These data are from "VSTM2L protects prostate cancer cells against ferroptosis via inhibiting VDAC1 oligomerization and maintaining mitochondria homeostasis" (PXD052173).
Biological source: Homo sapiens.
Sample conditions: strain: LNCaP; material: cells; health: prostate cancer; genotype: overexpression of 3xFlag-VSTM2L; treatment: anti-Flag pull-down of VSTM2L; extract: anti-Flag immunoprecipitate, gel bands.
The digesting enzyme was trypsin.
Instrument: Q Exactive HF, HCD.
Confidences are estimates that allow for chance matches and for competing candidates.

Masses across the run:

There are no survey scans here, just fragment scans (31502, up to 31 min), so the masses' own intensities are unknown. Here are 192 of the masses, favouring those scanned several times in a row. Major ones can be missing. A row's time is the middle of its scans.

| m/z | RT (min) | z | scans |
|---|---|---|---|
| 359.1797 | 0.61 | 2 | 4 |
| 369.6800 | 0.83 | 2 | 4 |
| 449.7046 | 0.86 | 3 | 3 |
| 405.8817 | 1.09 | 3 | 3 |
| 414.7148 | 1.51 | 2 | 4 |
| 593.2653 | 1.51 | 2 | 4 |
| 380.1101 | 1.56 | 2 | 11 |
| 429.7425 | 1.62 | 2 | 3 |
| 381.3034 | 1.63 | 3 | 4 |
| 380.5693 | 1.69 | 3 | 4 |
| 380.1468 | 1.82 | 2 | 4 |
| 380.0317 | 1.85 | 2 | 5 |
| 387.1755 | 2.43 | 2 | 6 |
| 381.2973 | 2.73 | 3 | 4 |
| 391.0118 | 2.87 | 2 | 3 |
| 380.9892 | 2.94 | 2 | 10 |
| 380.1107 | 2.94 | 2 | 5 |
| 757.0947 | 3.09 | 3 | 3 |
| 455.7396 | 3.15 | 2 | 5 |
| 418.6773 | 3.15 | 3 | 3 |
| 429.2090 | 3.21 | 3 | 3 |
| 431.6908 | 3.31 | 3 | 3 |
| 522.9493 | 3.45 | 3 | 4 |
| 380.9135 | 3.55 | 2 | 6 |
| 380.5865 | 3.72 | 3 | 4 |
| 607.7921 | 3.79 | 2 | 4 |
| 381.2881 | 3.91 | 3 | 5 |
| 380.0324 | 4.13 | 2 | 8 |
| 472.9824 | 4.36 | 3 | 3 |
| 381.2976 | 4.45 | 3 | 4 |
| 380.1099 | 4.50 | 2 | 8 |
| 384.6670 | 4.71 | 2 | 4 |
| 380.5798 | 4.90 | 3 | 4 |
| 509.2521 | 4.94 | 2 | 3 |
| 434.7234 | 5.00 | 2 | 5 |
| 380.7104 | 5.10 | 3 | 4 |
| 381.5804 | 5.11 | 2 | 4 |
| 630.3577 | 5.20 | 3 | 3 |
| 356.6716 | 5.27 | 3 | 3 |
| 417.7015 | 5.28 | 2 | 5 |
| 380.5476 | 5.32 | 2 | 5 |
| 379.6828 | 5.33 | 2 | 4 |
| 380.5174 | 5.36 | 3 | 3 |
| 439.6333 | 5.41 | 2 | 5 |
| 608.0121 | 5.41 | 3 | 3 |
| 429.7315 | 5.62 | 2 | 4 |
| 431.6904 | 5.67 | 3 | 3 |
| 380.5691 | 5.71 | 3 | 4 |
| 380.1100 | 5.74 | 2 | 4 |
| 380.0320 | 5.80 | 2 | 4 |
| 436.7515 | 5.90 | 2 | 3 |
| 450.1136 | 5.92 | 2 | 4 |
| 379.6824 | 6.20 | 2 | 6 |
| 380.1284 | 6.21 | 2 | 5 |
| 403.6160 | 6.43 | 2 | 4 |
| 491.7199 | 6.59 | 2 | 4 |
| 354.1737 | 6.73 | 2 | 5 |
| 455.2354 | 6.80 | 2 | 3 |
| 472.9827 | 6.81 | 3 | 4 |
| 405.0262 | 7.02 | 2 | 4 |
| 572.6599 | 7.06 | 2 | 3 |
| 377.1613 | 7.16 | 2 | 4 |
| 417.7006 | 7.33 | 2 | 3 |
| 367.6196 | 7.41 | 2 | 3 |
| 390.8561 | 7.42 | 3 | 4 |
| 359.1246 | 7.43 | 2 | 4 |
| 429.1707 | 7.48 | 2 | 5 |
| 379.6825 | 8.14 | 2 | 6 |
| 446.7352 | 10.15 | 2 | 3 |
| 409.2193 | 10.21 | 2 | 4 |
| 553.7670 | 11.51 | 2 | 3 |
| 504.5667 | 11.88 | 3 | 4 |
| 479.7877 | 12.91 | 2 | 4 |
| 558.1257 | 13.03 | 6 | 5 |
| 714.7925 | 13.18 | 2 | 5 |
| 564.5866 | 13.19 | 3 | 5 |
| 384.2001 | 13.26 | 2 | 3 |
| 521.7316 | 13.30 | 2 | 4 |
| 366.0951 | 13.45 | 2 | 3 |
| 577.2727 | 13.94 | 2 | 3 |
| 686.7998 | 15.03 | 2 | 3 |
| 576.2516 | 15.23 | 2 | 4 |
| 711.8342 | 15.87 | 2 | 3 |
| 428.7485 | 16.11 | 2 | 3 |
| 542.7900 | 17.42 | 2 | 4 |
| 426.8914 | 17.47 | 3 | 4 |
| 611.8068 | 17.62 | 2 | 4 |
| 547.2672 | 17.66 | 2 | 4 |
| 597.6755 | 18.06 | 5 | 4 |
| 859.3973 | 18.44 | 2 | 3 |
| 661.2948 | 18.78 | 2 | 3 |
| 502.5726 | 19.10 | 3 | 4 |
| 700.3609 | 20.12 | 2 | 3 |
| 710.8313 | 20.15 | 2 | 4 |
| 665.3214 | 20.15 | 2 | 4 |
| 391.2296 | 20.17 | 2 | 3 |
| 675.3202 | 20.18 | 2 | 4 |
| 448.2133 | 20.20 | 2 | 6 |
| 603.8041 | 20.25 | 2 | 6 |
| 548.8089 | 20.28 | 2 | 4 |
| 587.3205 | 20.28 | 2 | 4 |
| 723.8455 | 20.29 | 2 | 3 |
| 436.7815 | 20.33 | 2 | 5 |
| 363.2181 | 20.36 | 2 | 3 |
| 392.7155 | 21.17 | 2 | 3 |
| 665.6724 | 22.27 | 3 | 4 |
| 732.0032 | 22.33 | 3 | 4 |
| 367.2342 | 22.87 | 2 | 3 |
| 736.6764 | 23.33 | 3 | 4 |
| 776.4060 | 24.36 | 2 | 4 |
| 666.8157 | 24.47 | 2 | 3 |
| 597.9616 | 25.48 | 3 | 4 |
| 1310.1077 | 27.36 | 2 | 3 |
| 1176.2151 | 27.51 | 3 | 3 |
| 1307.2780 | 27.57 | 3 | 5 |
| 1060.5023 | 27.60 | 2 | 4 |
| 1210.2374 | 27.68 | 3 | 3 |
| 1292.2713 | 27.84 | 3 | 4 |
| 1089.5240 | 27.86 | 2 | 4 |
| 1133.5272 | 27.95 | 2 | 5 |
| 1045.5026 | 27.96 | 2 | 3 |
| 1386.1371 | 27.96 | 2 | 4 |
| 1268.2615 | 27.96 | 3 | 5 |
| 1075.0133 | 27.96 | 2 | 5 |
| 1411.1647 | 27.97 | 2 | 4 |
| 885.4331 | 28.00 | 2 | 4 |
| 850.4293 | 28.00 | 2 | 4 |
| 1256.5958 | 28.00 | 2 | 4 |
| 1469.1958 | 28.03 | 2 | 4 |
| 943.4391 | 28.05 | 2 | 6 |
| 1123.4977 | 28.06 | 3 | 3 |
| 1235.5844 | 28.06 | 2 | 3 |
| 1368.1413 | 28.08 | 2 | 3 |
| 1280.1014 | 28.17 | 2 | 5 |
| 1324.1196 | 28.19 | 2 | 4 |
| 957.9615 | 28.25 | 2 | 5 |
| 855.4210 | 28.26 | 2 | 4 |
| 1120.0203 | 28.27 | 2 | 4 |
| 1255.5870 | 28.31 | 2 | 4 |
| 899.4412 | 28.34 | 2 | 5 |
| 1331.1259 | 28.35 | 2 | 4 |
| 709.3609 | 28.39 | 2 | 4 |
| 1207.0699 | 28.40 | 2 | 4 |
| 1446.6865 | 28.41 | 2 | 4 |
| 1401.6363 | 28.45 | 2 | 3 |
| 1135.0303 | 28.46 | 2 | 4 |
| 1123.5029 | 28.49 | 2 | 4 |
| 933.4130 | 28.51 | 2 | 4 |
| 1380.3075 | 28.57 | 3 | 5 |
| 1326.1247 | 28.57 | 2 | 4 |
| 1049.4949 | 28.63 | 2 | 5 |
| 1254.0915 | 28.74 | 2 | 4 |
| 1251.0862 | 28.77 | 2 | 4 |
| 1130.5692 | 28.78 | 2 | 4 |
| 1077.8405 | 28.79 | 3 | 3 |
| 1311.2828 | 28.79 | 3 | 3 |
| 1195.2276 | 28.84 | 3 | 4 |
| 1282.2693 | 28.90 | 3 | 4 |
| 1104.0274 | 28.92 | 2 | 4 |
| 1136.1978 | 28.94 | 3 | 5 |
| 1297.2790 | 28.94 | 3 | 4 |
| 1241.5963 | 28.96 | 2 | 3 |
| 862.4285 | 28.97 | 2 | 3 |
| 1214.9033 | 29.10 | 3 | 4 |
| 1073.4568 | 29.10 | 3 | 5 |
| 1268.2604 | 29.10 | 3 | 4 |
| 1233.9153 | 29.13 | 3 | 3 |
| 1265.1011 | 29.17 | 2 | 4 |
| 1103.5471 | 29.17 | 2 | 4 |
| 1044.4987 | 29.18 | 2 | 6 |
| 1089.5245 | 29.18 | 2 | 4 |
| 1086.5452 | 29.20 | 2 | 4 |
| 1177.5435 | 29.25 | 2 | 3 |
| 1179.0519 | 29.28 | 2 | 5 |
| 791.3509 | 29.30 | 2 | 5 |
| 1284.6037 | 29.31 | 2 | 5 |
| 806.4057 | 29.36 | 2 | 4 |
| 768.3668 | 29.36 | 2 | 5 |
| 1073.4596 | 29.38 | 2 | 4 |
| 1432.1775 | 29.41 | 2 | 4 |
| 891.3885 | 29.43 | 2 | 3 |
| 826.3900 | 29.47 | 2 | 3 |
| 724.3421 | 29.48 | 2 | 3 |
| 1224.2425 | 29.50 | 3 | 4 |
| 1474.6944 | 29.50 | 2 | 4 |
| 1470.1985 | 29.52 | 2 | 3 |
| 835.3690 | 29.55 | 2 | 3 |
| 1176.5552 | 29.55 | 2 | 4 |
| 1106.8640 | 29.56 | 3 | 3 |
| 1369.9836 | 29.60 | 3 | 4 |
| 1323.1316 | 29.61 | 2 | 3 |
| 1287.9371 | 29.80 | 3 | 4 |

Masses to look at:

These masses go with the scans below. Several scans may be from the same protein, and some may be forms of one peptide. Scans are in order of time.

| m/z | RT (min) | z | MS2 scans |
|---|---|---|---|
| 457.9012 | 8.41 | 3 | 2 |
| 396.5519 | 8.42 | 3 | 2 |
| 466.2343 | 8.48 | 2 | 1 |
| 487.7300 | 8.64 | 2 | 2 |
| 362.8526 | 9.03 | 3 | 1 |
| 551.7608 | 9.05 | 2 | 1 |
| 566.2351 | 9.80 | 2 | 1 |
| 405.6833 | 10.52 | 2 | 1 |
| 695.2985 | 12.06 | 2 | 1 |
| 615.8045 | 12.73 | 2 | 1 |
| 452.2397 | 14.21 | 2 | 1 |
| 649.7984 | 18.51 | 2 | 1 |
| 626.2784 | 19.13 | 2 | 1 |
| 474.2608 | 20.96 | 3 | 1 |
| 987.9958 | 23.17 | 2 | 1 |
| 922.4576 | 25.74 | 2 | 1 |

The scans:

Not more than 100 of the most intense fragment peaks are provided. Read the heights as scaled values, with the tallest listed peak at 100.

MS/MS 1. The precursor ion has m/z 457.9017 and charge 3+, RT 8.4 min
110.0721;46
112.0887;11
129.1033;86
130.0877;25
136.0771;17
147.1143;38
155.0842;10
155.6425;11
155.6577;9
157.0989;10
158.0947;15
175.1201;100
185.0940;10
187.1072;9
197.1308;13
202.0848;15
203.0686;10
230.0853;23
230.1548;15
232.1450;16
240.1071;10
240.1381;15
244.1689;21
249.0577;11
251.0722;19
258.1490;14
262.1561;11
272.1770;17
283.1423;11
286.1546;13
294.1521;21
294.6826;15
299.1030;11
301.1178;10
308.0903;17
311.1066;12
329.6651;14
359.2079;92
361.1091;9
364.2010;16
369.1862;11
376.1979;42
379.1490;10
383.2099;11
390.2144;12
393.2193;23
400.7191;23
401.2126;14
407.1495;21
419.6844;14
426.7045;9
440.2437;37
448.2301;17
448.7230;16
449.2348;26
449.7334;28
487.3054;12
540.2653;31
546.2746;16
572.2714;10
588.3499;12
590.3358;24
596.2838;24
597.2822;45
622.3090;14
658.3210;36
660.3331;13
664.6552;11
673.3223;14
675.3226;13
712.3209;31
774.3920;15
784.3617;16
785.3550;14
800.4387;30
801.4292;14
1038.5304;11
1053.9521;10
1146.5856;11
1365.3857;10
Peaks accounted for: 112.0887 is immonium R-NH3, 157.0989 is b3++, 158.0947 is y1-NH3, 175.1201 is y1, 262.1561 is y2, 294.6826 is y5++, 359.2079 is y3, 400.7191 is y7++, 487.3054 is y4, 572.2714 is b6, 588.3499 is y5, 622.3090 is y12++, 784.3617 is b8, 800.4387 is y7
Sequences that fit:
1. KPSDGSPDTKPSR (confidence 0.99)

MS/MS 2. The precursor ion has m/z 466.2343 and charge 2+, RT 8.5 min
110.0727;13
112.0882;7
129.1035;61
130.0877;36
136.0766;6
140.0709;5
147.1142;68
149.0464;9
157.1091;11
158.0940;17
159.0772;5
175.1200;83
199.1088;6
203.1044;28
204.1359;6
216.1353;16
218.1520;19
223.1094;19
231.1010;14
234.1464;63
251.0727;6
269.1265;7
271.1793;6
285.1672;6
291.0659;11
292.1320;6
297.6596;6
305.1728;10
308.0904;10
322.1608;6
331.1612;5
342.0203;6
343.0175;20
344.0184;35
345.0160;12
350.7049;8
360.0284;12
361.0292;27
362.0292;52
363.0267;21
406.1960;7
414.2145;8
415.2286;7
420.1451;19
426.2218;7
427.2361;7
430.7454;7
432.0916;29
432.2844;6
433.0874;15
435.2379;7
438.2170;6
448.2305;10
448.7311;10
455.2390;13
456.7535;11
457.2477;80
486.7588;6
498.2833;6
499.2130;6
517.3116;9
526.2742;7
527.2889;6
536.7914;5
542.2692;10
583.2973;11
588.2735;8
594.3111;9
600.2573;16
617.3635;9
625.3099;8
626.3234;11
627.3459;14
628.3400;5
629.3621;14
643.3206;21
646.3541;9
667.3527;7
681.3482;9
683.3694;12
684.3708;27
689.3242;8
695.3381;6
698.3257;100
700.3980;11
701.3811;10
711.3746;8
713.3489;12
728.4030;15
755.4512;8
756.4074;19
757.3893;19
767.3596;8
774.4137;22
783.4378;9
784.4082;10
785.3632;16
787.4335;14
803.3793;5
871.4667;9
Peaks accounted for: 112.0882 is immonium R-NH3, 129.1035 is y1-H2O, 130.0877 is y1-NH3, 147.1142 is y1, 157.1091 is a1, 216.1353 is y2-H2O, 234.1464 is y2, 331.1612 is y3-H2O, 406.1960 is y4, 438.2170 is b4-NH3, 455.2390 is b4, 498.2833 is a5, 526.2742 is b5, 583.2973 is b6, 698.3257 is b7, 785.3632 is b8
Sequences that fit:
1. [+27.9949]-RGNVAGDSK (confidence 0.35)
2. another sequence or form (confidence 0.65)

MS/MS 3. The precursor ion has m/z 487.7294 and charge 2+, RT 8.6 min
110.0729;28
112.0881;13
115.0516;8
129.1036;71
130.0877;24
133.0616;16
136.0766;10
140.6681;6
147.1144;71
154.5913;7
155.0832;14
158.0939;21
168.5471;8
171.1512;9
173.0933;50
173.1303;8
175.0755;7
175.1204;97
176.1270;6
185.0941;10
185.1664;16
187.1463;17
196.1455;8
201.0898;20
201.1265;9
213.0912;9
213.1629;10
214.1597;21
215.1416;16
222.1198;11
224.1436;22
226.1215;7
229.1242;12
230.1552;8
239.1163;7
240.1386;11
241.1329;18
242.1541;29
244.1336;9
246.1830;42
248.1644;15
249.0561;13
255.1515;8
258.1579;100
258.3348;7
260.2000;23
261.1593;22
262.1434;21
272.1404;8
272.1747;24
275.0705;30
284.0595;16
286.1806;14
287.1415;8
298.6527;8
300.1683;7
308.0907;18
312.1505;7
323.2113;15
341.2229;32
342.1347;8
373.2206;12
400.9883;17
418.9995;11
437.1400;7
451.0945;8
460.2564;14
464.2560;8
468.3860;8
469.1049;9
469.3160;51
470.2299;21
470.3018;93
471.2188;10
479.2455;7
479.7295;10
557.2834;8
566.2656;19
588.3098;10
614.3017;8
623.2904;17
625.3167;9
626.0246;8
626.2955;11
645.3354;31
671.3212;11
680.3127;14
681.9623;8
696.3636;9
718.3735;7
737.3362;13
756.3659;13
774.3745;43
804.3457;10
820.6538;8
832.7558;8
Peaks accounted for: 112.0881 is immonium R-NH3, 158.0939 is y1-NH3, 173.0933 is a2, 175.1204 is y1, 201.0898 is b2, 222.1198 is y4-NH3++, 255.1515 is y2-NH3, 272.1747 is y2, 373.2206 is y3, 460.2564 is y4, 588.3098 is y5, 645.3354 is y6, 756.3659 is y7-H2O, 774.3745 is y7
Sequences that fit:
1. AEEGQSTPR (confidence 0.99)

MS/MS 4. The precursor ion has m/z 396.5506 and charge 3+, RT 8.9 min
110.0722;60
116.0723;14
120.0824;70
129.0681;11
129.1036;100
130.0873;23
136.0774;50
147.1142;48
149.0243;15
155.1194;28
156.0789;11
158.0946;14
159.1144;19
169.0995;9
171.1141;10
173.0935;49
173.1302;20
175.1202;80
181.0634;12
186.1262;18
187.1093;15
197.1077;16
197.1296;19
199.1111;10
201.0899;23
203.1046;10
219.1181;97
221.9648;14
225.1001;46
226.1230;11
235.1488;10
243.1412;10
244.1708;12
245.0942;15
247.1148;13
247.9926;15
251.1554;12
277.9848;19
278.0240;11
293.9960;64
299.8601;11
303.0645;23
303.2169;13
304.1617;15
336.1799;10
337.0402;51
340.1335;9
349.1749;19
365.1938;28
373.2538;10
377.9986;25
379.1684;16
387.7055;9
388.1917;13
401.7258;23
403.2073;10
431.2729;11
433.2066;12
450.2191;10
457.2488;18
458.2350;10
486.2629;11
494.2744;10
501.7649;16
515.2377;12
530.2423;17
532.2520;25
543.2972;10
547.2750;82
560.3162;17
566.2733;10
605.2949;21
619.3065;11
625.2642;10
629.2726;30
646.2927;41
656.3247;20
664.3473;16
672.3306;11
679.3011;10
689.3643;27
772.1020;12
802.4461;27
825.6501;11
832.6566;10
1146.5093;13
Peaks accounted for: 158.0946 is y1-NH3, 169.0995 is b2-NH3, 175.1202 is y1, 186.1262 is b2, 303.2169 is y2, 336.1799 is y5-H2O++, 401.7258 is y6++, 431.2729 is y3, 457.2488 is y7-H2O++, 501.7649 is y8++, 543.2972 is y4-NH3, 560.3162 is y4, 672.3306 is y5-NH3, 689.3643 is y5, 802.4461 is y6
Sequences that fit:
1. GKAELEEQKR (confidence 0.99)

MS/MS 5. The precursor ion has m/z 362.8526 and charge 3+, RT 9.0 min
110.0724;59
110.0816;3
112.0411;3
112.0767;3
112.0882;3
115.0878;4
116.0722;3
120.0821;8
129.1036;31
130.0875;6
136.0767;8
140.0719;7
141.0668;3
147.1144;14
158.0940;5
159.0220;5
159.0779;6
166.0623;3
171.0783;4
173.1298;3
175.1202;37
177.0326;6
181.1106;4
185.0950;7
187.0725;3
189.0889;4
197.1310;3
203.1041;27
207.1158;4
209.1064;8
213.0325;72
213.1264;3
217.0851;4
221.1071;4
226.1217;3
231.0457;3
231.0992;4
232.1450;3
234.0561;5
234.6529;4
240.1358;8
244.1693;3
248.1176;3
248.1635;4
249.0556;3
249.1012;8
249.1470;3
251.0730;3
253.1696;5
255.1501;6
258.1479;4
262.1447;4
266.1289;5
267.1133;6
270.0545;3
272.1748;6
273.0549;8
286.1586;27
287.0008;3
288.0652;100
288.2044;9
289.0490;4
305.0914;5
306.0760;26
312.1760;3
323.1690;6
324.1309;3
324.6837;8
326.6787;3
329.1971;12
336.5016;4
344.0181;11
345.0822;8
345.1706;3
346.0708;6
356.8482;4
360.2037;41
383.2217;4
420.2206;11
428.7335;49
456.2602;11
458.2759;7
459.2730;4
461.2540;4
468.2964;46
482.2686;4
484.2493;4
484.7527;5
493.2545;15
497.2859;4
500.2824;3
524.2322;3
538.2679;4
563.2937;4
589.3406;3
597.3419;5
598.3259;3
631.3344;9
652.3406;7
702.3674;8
Peaks accounted for: 110.0724 is immonium H, 112.0882 is immonium R-NH3, 136.0767 is immonium Y, 158.0940 is y1-NH3, 175.1202 is y1, 203.1041 is a2, 231.0992 is b2, 232.1450 is y2, 286.1586 is y7+++, 324.6837 is y5++, 329.1971 is y3, 356.8482 is parent-H2O+++, 360.2037 is y6++, 420.2206 is y7-NH3++, 428.7335 is y7++, 484.2493 is y8-H2O++, 484.7527 is y8-H2O++ iso1, 493.2545 is y8++, 631.3344 is y5-NH3, 702.3674 is y6-NH3
Sequences that fit:
1. TEHAYRPGR (confidence 0.99)

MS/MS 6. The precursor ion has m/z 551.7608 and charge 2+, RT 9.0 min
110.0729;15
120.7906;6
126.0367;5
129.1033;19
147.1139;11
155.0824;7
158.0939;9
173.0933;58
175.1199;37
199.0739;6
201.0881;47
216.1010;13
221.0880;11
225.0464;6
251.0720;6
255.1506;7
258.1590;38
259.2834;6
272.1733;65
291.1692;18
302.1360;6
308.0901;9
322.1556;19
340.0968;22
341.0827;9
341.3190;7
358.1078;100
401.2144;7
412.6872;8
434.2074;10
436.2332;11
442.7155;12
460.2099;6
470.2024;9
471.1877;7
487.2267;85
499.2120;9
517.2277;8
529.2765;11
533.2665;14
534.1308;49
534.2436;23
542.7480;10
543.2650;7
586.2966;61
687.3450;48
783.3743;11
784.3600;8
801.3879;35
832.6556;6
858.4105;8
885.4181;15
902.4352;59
Peaks accounted for: 158.0939 is y1-NH3, 173.0933 is a2, 175.1199 is y1, 201.0881 is b2, 216.1010 is internal TN, 272.1733 is y2, 302.1360 is b3, 401.2144 is y3, 442.7155 is y8-H2O++, 499.2120 is b5-H2O, 517.2277 is b5, 529.2765 is y4, 586.2966 is y5, 687.3450 is y6, 783.3743 is y7-H2O, 784.3600 is y7-NH3, 801.3879 is y7, 885.4181 is y8-NH3, 902.4352 is y8
Sequences that fit:
1. AETNTGQEPR (confidence 0.99)

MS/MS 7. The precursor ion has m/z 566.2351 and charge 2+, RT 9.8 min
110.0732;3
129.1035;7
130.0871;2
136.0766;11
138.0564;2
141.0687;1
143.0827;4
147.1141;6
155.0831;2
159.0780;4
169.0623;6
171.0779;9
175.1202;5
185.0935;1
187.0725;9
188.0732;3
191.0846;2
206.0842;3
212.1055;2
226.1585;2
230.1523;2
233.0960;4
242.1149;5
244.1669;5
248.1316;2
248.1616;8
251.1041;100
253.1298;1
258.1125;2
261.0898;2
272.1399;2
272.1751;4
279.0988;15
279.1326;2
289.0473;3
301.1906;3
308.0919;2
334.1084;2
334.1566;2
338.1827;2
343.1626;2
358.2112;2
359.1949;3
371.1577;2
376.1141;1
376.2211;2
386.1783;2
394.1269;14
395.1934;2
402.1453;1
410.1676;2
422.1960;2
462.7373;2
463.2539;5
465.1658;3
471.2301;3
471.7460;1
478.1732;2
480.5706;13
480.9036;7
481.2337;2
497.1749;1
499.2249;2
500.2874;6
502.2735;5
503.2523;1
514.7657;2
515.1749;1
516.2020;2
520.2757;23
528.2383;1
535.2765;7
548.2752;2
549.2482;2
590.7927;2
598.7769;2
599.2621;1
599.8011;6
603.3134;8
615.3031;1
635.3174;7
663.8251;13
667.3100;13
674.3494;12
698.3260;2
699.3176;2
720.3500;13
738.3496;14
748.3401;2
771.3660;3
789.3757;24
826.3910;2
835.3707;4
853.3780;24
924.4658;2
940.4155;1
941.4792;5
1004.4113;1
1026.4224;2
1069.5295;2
Peaks accounted for: 129.1035 is y1-H2O, 130.0871 is y1-NH3, 136.0766 is immonium Y, 147.1141 is y1, 159.0780 is internal DA-CO, 187.0725 is internal DA, 230.1523 is y2-H2O, 248.1616 is y2, 251.1041 is a2, 261.0898 is b2-H2O, 279.0988 is b2, 334.1084 is internal DAM[+15.9949], 334.1566 is y6++, 358.2112 is y3-H2O, 359.1949 is y3-NH3, 376.1141 is b3-H2O, 376.2211 is y3, 394.1269 is b3, 463.2539 is y4, 465.1658 is b4, 497.1749 is internal YDAM[+15.9949], 503.2523 is y5-NH3, 520.2757 is y5, 603.3134 is y6-CH4SO, 667.3100 is y6, 674.3494 is y7-CH4SO, 738.3496 is y7, 789.3757 is y8-CH4SO, 835.3707 is y8-H2O, 853.3780 is y8
Sequences that fit:
1. DYDAM[+15.9949]GSQTK (confidence 0.99)

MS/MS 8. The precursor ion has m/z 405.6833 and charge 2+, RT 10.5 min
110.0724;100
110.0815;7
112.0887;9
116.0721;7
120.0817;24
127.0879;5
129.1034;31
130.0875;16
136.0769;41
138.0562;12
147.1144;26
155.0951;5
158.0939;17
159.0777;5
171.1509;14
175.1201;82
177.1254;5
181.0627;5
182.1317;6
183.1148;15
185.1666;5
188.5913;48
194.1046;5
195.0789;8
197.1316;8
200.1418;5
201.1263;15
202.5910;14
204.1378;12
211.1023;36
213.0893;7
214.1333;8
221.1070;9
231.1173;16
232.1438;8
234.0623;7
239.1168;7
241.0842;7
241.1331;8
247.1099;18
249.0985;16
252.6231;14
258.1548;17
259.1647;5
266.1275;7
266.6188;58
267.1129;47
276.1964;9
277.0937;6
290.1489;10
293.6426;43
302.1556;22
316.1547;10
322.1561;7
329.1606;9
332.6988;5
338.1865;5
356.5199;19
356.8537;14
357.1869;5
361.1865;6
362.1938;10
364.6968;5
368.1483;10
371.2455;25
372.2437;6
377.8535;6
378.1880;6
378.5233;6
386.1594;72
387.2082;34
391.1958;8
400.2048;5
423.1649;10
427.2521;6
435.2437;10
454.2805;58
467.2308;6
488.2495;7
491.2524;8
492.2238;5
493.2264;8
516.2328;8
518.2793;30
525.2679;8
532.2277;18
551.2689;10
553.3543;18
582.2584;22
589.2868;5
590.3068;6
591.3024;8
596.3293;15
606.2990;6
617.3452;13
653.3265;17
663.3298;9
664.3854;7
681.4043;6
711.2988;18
Peaks accounted for: 158.0939 is y1-NH3, 175.1201 is y1, 183.1148 is b2-CH4SO, 232.1438 is y2, 247.1099 is b2, 711.2988 is y6
Sequences that fit:
1. VM[+15.9949]GQM[+15.9949]GR (confidence 0.90)

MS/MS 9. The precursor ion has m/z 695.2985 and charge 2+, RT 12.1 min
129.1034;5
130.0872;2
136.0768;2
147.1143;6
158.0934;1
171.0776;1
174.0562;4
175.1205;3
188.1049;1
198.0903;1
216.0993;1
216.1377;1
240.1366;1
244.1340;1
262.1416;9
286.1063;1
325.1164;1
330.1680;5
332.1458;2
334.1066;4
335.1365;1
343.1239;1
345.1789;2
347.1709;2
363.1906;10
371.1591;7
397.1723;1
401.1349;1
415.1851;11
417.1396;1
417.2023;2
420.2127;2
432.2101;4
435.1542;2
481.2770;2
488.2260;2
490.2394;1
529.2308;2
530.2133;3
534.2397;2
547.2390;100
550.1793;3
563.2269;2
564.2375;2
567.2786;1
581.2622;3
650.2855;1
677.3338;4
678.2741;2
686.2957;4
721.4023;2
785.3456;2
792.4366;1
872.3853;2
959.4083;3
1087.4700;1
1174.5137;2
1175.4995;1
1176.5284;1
Peaks accounted for: 158.0934 is y1-NH3, 175.1205 is y1, 188.1049 is a2, 198.0903 is b2-H2O, 216.0993 is b2, 286.1063 is b3-NH3, 343.1239 is b4-NH3, 686.2957 is parent-H2O++, 785.3456 is y7, 872.3853 is y8, 959.4083 is y9, 1087.4700 is y11, 1174.5137 is y12
Sequences that fit:
1. QSSGASSS[+27.9949]SFSSSR (confidence 0.05)
2. QSSGASSSS[+27.9949]FSSSR (confidence 0.05)
3. QSSGASSSSFS[+27.9949]SSR (confidence 0.05)
4. QSSGASSSSFSS[+27.9949]SR (confidence 0.05)
5. another sequence or form (confidence 0.80)
The doubt is over which residue is modified.

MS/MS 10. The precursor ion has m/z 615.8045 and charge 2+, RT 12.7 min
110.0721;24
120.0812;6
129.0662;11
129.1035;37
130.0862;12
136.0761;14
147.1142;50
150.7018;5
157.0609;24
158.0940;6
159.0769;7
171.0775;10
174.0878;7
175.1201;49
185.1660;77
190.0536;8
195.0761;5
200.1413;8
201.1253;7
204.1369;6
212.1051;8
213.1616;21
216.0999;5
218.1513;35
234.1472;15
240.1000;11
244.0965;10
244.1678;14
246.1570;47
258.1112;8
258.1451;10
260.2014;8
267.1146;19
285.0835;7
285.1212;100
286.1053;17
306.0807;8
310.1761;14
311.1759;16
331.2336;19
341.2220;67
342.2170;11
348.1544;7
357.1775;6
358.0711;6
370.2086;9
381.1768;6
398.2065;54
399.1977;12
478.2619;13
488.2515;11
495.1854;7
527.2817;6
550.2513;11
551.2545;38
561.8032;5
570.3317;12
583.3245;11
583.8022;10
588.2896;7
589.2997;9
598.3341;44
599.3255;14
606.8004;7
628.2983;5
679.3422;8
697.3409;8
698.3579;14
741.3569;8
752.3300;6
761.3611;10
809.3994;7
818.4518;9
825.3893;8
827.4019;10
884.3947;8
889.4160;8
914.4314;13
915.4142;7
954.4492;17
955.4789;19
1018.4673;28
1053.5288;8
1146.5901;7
Peaks accounted for: 129.1035 is y1-H2O, 130.0862 is y1-NH3, 147.1142 is y1, 185.1660 is a2, 213.1616 is b2, 244.1678 is y2, 341.2220 is y3, 357.1775 is internal VEQ, 381.1768 is y6++, 488.2515 is y4, 550.2513 is y9-H2O++, 589.2997 is y5, 606.8004 is parent-H2O++, 761.3611 is y6, 889.4160 is y7, 1018.4673 is y8, 1053.5288 is y9-CH4SO
Sequences that fit:
1. IVEQD[+57.0215]TM[+15.9949]PPK (confidence 0.90)

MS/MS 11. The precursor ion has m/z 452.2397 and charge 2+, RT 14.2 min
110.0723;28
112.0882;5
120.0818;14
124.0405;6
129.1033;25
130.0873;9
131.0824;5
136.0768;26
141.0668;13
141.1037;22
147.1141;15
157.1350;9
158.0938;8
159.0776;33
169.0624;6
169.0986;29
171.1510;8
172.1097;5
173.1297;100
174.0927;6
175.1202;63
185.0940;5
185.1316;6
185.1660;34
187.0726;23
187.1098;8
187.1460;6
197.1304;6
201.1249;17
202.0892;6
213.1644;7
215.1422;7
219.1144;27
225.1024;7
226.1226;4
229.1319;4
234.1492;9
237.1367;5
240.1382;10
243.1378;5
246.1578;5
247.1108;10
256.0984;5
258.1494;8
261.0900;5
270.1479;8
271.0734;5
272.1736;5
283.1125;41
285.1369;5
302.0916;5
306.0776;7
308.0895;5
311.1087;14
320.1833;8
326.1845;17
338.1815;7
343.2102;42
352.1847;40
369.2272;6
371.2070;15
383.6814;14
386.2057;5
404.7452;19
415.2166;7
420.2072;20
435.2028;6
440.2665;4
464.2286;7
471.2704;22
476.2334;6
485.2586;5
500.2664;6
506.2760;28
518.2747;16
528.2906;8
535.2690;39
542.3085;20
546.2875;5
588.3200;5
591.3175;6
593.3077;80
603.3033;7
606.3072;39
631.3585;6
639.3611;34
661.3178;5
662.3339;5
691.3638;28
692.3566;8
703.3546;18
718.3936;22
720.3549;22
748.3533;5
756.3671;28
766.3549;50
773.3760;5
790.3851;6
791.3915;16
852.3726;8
Peaks accounted for: 112.0882 is immonium R-NH3, 158.0938 is y1-NH3, 173.1297 is a2, 175.1202 is y1, 201.1249 is b2, 229.1319 is y2-NH3, 240.1382 is internal PAA, 246.1578 is y2, 320.1833 is y7-CH4SO++, 352.1847 is y7++, 464.2286 is y4, 471.2704 is y5-CH4SO, 535.2690 is y5, 542.3085 is y6-CH4SO, 606.3072 is y6, 639.3611 is y7-CH4SO, 703.3546 is y7
Sequences that fit:
1. SLPAAAM[+15.9949]AR (confidence 0.99)

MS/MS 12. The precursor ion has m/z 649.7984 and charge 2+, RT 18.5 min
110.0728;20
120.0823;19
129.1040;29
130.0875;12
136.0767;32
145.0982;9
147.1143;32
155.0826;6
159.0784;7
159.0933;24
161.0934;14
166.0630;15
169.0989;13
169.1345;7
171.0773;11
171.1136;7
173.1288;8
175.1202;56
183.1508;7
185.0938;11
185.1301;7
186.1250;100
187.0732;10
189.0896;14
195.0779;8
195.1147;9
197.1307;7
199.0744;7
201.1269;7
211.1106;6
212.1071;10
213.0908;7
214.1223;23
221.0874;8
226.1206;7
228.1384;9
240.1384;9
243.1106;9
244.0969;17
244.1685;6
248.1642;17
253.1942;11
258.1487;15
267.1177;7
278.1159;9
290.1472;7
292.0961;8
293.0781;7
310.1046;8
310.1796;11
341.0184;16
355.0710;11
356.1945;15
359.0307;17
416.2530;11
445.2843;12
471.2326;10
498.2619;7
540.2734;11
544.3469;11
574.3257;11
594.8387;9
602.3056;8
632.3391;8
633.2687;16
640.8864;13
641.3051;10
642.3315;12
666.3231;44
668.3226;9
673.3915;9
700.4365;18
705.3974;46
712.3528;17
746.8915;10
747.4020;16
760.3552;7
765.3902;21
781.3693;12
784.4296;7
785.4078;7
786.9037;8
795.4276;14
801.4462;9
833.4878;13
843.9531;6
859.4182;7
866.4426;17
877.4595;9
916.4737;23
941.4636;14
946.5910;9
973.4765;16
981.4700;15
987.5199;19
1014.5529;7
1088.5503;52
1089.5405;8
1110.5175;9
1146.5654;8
Peaks accounted for: 120.0823 is immonium F, 161.0934 is a2, 171.0773 is b2-H2O, 175.1202 is y1, 189.0896 is b2, 290.1472 is y2, 633.2687 is b6, 666.3231 is y6, 765.3902 is y7, 866.4426 is y8, 981.4700 is y9, 1110.5175 is y10
Sequences that fit:
1. TSEDTVGTFADR (confidence 0.99)

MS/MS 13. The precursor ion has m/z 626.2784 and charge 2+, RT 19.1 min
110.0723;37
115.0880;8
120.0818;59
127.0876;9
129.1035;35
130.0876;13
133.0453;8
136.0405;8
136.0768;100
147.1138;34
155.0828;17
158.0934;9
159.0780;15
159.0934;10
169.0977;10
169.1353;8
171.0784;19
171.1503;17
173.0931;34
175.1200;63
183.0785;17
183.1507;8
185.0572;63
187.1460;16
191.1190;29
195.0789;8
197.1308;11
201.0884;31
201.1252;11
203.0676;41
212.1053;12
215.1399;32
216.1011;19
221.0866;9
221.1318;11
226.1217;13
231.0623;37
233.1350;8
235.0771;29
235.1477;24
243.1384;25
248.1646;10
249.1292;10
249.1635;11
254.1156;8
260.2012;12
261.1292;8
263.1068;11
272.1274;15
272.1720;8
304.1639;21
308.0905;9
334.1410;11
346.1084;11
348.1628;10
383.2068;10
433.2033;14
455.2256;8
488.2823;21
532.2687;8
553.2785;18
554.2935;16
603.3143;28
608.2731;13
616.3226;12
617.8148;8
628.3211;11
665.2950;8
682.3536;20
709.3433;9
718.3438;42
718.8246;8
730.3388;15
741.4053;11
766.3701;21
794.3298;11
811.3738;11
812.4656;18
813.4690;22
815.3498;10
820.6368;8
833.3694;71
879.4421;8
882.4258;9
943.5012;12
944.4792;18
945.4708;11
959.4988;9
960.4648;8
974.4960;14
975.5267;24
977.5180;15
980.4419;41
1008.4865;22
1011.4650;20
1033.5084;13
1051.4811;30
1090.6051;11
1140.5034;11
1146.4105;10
Peaks accounted for: 120.0818 is immonium F, 158.0934 is y1-NH3, 173.0931 is a2, 175.1200 is y1, 183.0785 is b2-H2O, 201.0884 is b2, 254.1156 is b3-H2O, 272.1274 is b3, 304.1639 is y2, 334.1410 is internal AFD, 433.2033 is y3, 532.2687 is y4, 603.3143 is y5, 718.3438 is y6, 815.3498 is y7-H2O, 833.3694 is y7, 980.4419 is y8, 1051.4811 is y9
Sequences that fit:
1. EAAFDDAVEER (confidence 0.99)

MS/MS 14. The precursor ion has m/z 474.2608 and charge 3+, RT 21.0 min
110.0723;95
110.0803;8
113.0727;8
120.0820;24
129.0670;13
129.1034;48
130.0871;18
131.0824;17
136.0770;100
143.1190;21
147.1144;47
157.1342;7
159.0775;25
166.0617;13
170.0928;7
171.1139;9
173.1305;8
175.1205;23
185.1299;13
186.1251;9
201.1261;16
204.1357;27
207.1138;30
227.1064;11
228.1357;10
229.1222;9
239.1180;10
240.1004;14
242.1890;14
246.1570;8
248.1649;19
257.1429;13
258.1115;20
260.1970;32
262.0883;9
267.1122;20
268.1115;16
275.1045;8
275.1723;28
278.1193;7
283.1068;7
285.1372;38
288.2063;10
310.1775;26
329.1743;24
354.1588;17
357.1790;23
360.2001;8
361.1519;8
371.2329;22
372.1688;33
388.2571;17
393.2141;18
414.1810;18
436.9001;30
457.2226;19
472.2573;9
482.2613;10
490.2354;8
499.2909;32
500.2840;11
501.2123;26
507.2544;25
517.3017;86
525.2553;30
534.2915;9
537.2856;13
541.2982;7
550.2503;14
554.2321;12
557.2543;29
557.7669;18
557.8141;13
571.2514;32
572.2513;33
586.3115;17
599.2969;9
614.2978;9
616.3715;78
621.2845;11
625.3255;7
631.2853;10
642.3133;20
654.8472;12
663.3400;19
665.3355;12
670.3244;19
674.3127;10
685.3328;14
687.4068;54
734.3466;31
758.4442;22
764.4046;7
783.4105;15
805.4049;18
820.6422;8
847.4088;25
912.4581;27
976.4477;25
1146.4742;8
Peaks accounted for: 129.1034 is y1-H2O, 130.0871 is y1-NH3, 136.0770 is immonium Y, 147.1144 is y1, 242.1890 is b2, 260.1970 is y2, 357.1790 is internal VEQ, 371.2329 is b3, 388.2571 is y3, 499.2909 is y4-H2O, 500.2840 is y4-NH3, 517.3017 is y4, 534.2915 is b4, 550.2503 is internal KEYE, 616.3715 is y5, 663.3400 is b5, 687.4068 is y6, 758.4442 is y7, 805.4049 is b7
Sequences that fit:
1. LKEYEAAVEQLK (confidence 0.99)
Looks chimeric with: ASFHELYNM[+15.9949]YK (3+), giving 159.0775 is b2, 310.1775 is y2, 572.2513 is b5, 685.3328 is b6, 847.4088 is y6, 976.4477 is y7

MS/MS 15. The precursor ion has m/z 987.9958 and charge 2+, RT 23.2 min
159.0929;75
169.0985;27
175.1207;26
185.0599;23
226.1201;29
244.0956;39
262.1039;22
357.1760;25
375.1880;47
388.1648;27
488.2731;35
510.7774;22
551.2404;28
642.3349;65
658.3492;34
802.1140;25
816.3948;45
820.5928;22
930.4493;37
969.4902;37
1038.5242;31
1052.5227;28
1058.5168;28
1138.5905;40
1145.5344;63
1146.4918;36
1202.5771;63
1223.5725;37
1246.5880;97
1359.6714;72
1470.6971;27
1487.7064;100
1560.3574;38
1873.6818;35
Peaks accounted for: 175.1207 is y1, 244.0956 is b3-H2O, 262.1039 is b3, 357.1760 is b4-H2O, 375.1880 is b4, 488.2731 is b5, 642.3349 is y5, 816.3948 is y7, 930.4493 is y8, 1058.5168 is y9, 1145.5344 is y10, 1246.5880 is y11, 1359.6714 is y12, 1470.6971 is y13-NH3, 1487.7064 is y13
Sequences that fit:
1. SSSLIQLTSQNSSPNQQR (confidence 0.99)

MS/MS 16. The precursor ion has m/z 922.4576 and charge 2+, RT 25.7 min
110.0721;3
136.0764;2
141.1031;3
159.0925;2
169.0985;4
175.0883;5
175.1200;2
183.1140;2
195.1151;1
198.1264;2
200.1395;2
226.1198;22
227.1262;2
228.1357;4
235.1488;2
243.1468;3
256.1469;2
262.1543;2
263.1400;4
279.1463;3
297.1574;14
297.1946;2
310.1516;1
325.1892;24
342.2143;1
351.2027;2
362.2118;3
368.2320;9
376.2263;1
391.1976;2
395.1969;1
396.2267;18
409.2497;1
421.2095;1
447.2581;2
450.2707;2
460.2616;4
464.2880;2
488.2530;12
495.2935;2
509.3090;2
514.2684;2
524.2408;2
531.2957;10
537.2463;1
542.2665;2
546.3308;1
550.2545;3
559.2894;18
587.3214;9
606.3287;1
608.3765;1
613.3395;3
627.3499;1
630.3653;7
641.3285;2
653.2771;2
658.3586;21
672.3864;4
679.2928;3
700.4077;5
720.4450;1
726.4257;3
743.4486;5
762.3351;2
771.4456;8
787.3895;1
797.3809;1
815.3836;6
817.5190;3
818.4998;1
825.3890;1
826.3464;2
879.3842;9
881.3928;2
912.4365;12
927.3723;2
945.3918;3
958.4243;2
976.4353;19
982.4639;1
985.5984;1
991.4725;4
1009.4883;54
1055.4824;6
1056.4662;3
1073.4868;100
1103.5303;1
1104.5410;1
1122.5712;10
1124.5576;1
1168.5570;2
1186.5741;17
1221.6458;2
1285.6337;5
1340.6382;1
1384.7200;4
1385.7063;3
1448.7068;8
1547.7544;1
Peaks accounted for: 136.0764 is immonium Y, 141.1031 is a2, 169.0985 is b2, 195.1151 is internal PP, 198.1264 is internal PQ-CO, 200.1395 is internal QV-CO, 226.1198 is internal PQ, 228.1357 is internal QV, 263.1400 is internal VY, 279.1463 is b3-H2O, 297.1574 is b3, 325.1892 is internal PQV, 362.2118 is internal VYV, 368.2320 is a4, 376.2263 is internal YVL, 391.1976 is internal QVY, 395.1969 is y3, 396.2267 is b4, 421.2095 is internal PPPE, 488.2530 is internal PQVY, 524.2408 is y4, 531.2957 is a5, 537.2463 is y9++, 542.2665 is b5-NH3, 550.2545 is internal PPPEE, 559.2894 is b5, 587.3214 is internal PQVYV, 630.3653 is a6, 641.3285 is b6-NH3, 653.2771 is y5, 658.3586 is b6, 679.2928 is internal PPPEEE, 700.4077 is internal PQVYVL, 743.4486 is a7, 771.4456 is b7, 815.3836 is y7-CH4SO, 879.3842 is y7, 912.4365 is y8-CH4SO, 958.4243 is y8-H2O, 976.4353 is y8, 1009.4883 is y9-CH4SO, 1055.4824 is y9-H2O, 1056.4662 is y9-NH3, 1073.4868 is y9, 1122.5712 is y10-CH4SO, 1168.5570 is y10-H2O, 1186.5741 is y10, 1221.6458 is y11-CH4SO, 1285.6337 is y11, 1448.7068 is y12, 1547.7544 is y13
Sequences that fit:
1. APQVYVLPPPEEEM[+15.9949]TK (confidence 0.99)

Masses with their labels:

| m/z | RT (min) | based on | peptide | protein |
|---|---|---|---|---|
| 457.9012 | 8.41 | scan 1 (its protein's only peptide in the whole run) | KPSDGSPDTKPSR | PRCC (rests on one peptide) |
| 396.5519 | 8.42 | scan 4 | GKAELEEQKR | CGN |
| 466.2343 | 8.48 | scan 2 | [+27.9949]-RGNVAGDSK (only a guess) | EEF1A1 (or a close relative), if the peptide is right |
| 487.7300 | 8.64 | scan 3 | AEEGQSTPR | SHROOM2 |
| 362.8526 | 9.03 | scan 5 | TEHAYRPGR | EGFL7 |
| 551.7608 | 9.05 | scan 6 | AETNTGQEPR | SARS2 |
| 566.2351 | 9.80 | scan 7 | DYDAM[+15.9949]GSQTK | RUVBL2 |
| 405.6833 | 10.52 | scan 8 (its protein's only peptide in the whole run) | VM[+15.9949]GQM[+15.9949]GR | GPC5 (rests on one peptide) |
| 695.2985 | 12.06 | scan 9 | QSSGASSS[+27.9949]SFSSSR (only a guess) | DDX3X, if the peptide is right |
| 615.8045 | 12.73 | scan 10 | IVEQD[+57.0215]TM[+15.9949]PPK | DDX3X (or a close relative) |
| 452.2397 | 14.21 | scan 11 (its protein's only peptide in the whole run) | SLPAAAM[+15.9949]AR | SF1 (or a close relative) (rests on one peptide) |
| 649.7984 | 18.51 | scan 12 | TSEDTVGTFADR | SHROOM2 |
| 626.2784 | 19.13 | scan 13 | EAAFDDAVEER | RBBP4 |
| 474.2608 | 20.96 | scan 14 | LKEYEAAVEQLK | ATAD3A (or a close relative) |
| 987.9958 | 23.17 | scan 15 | SSSLIQLTSQNSSPNQQR | CPSF4 |
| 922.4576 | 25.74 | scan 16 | APQVYVLPPPEEEM[+15.9949]TK | - |

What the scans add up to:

- Scans 3 and 12: 2 peptides of Protein Shroom2 (SHROOM2, Q13796). These scans cover residues 786-797 and 956-964 of its 1616 residues.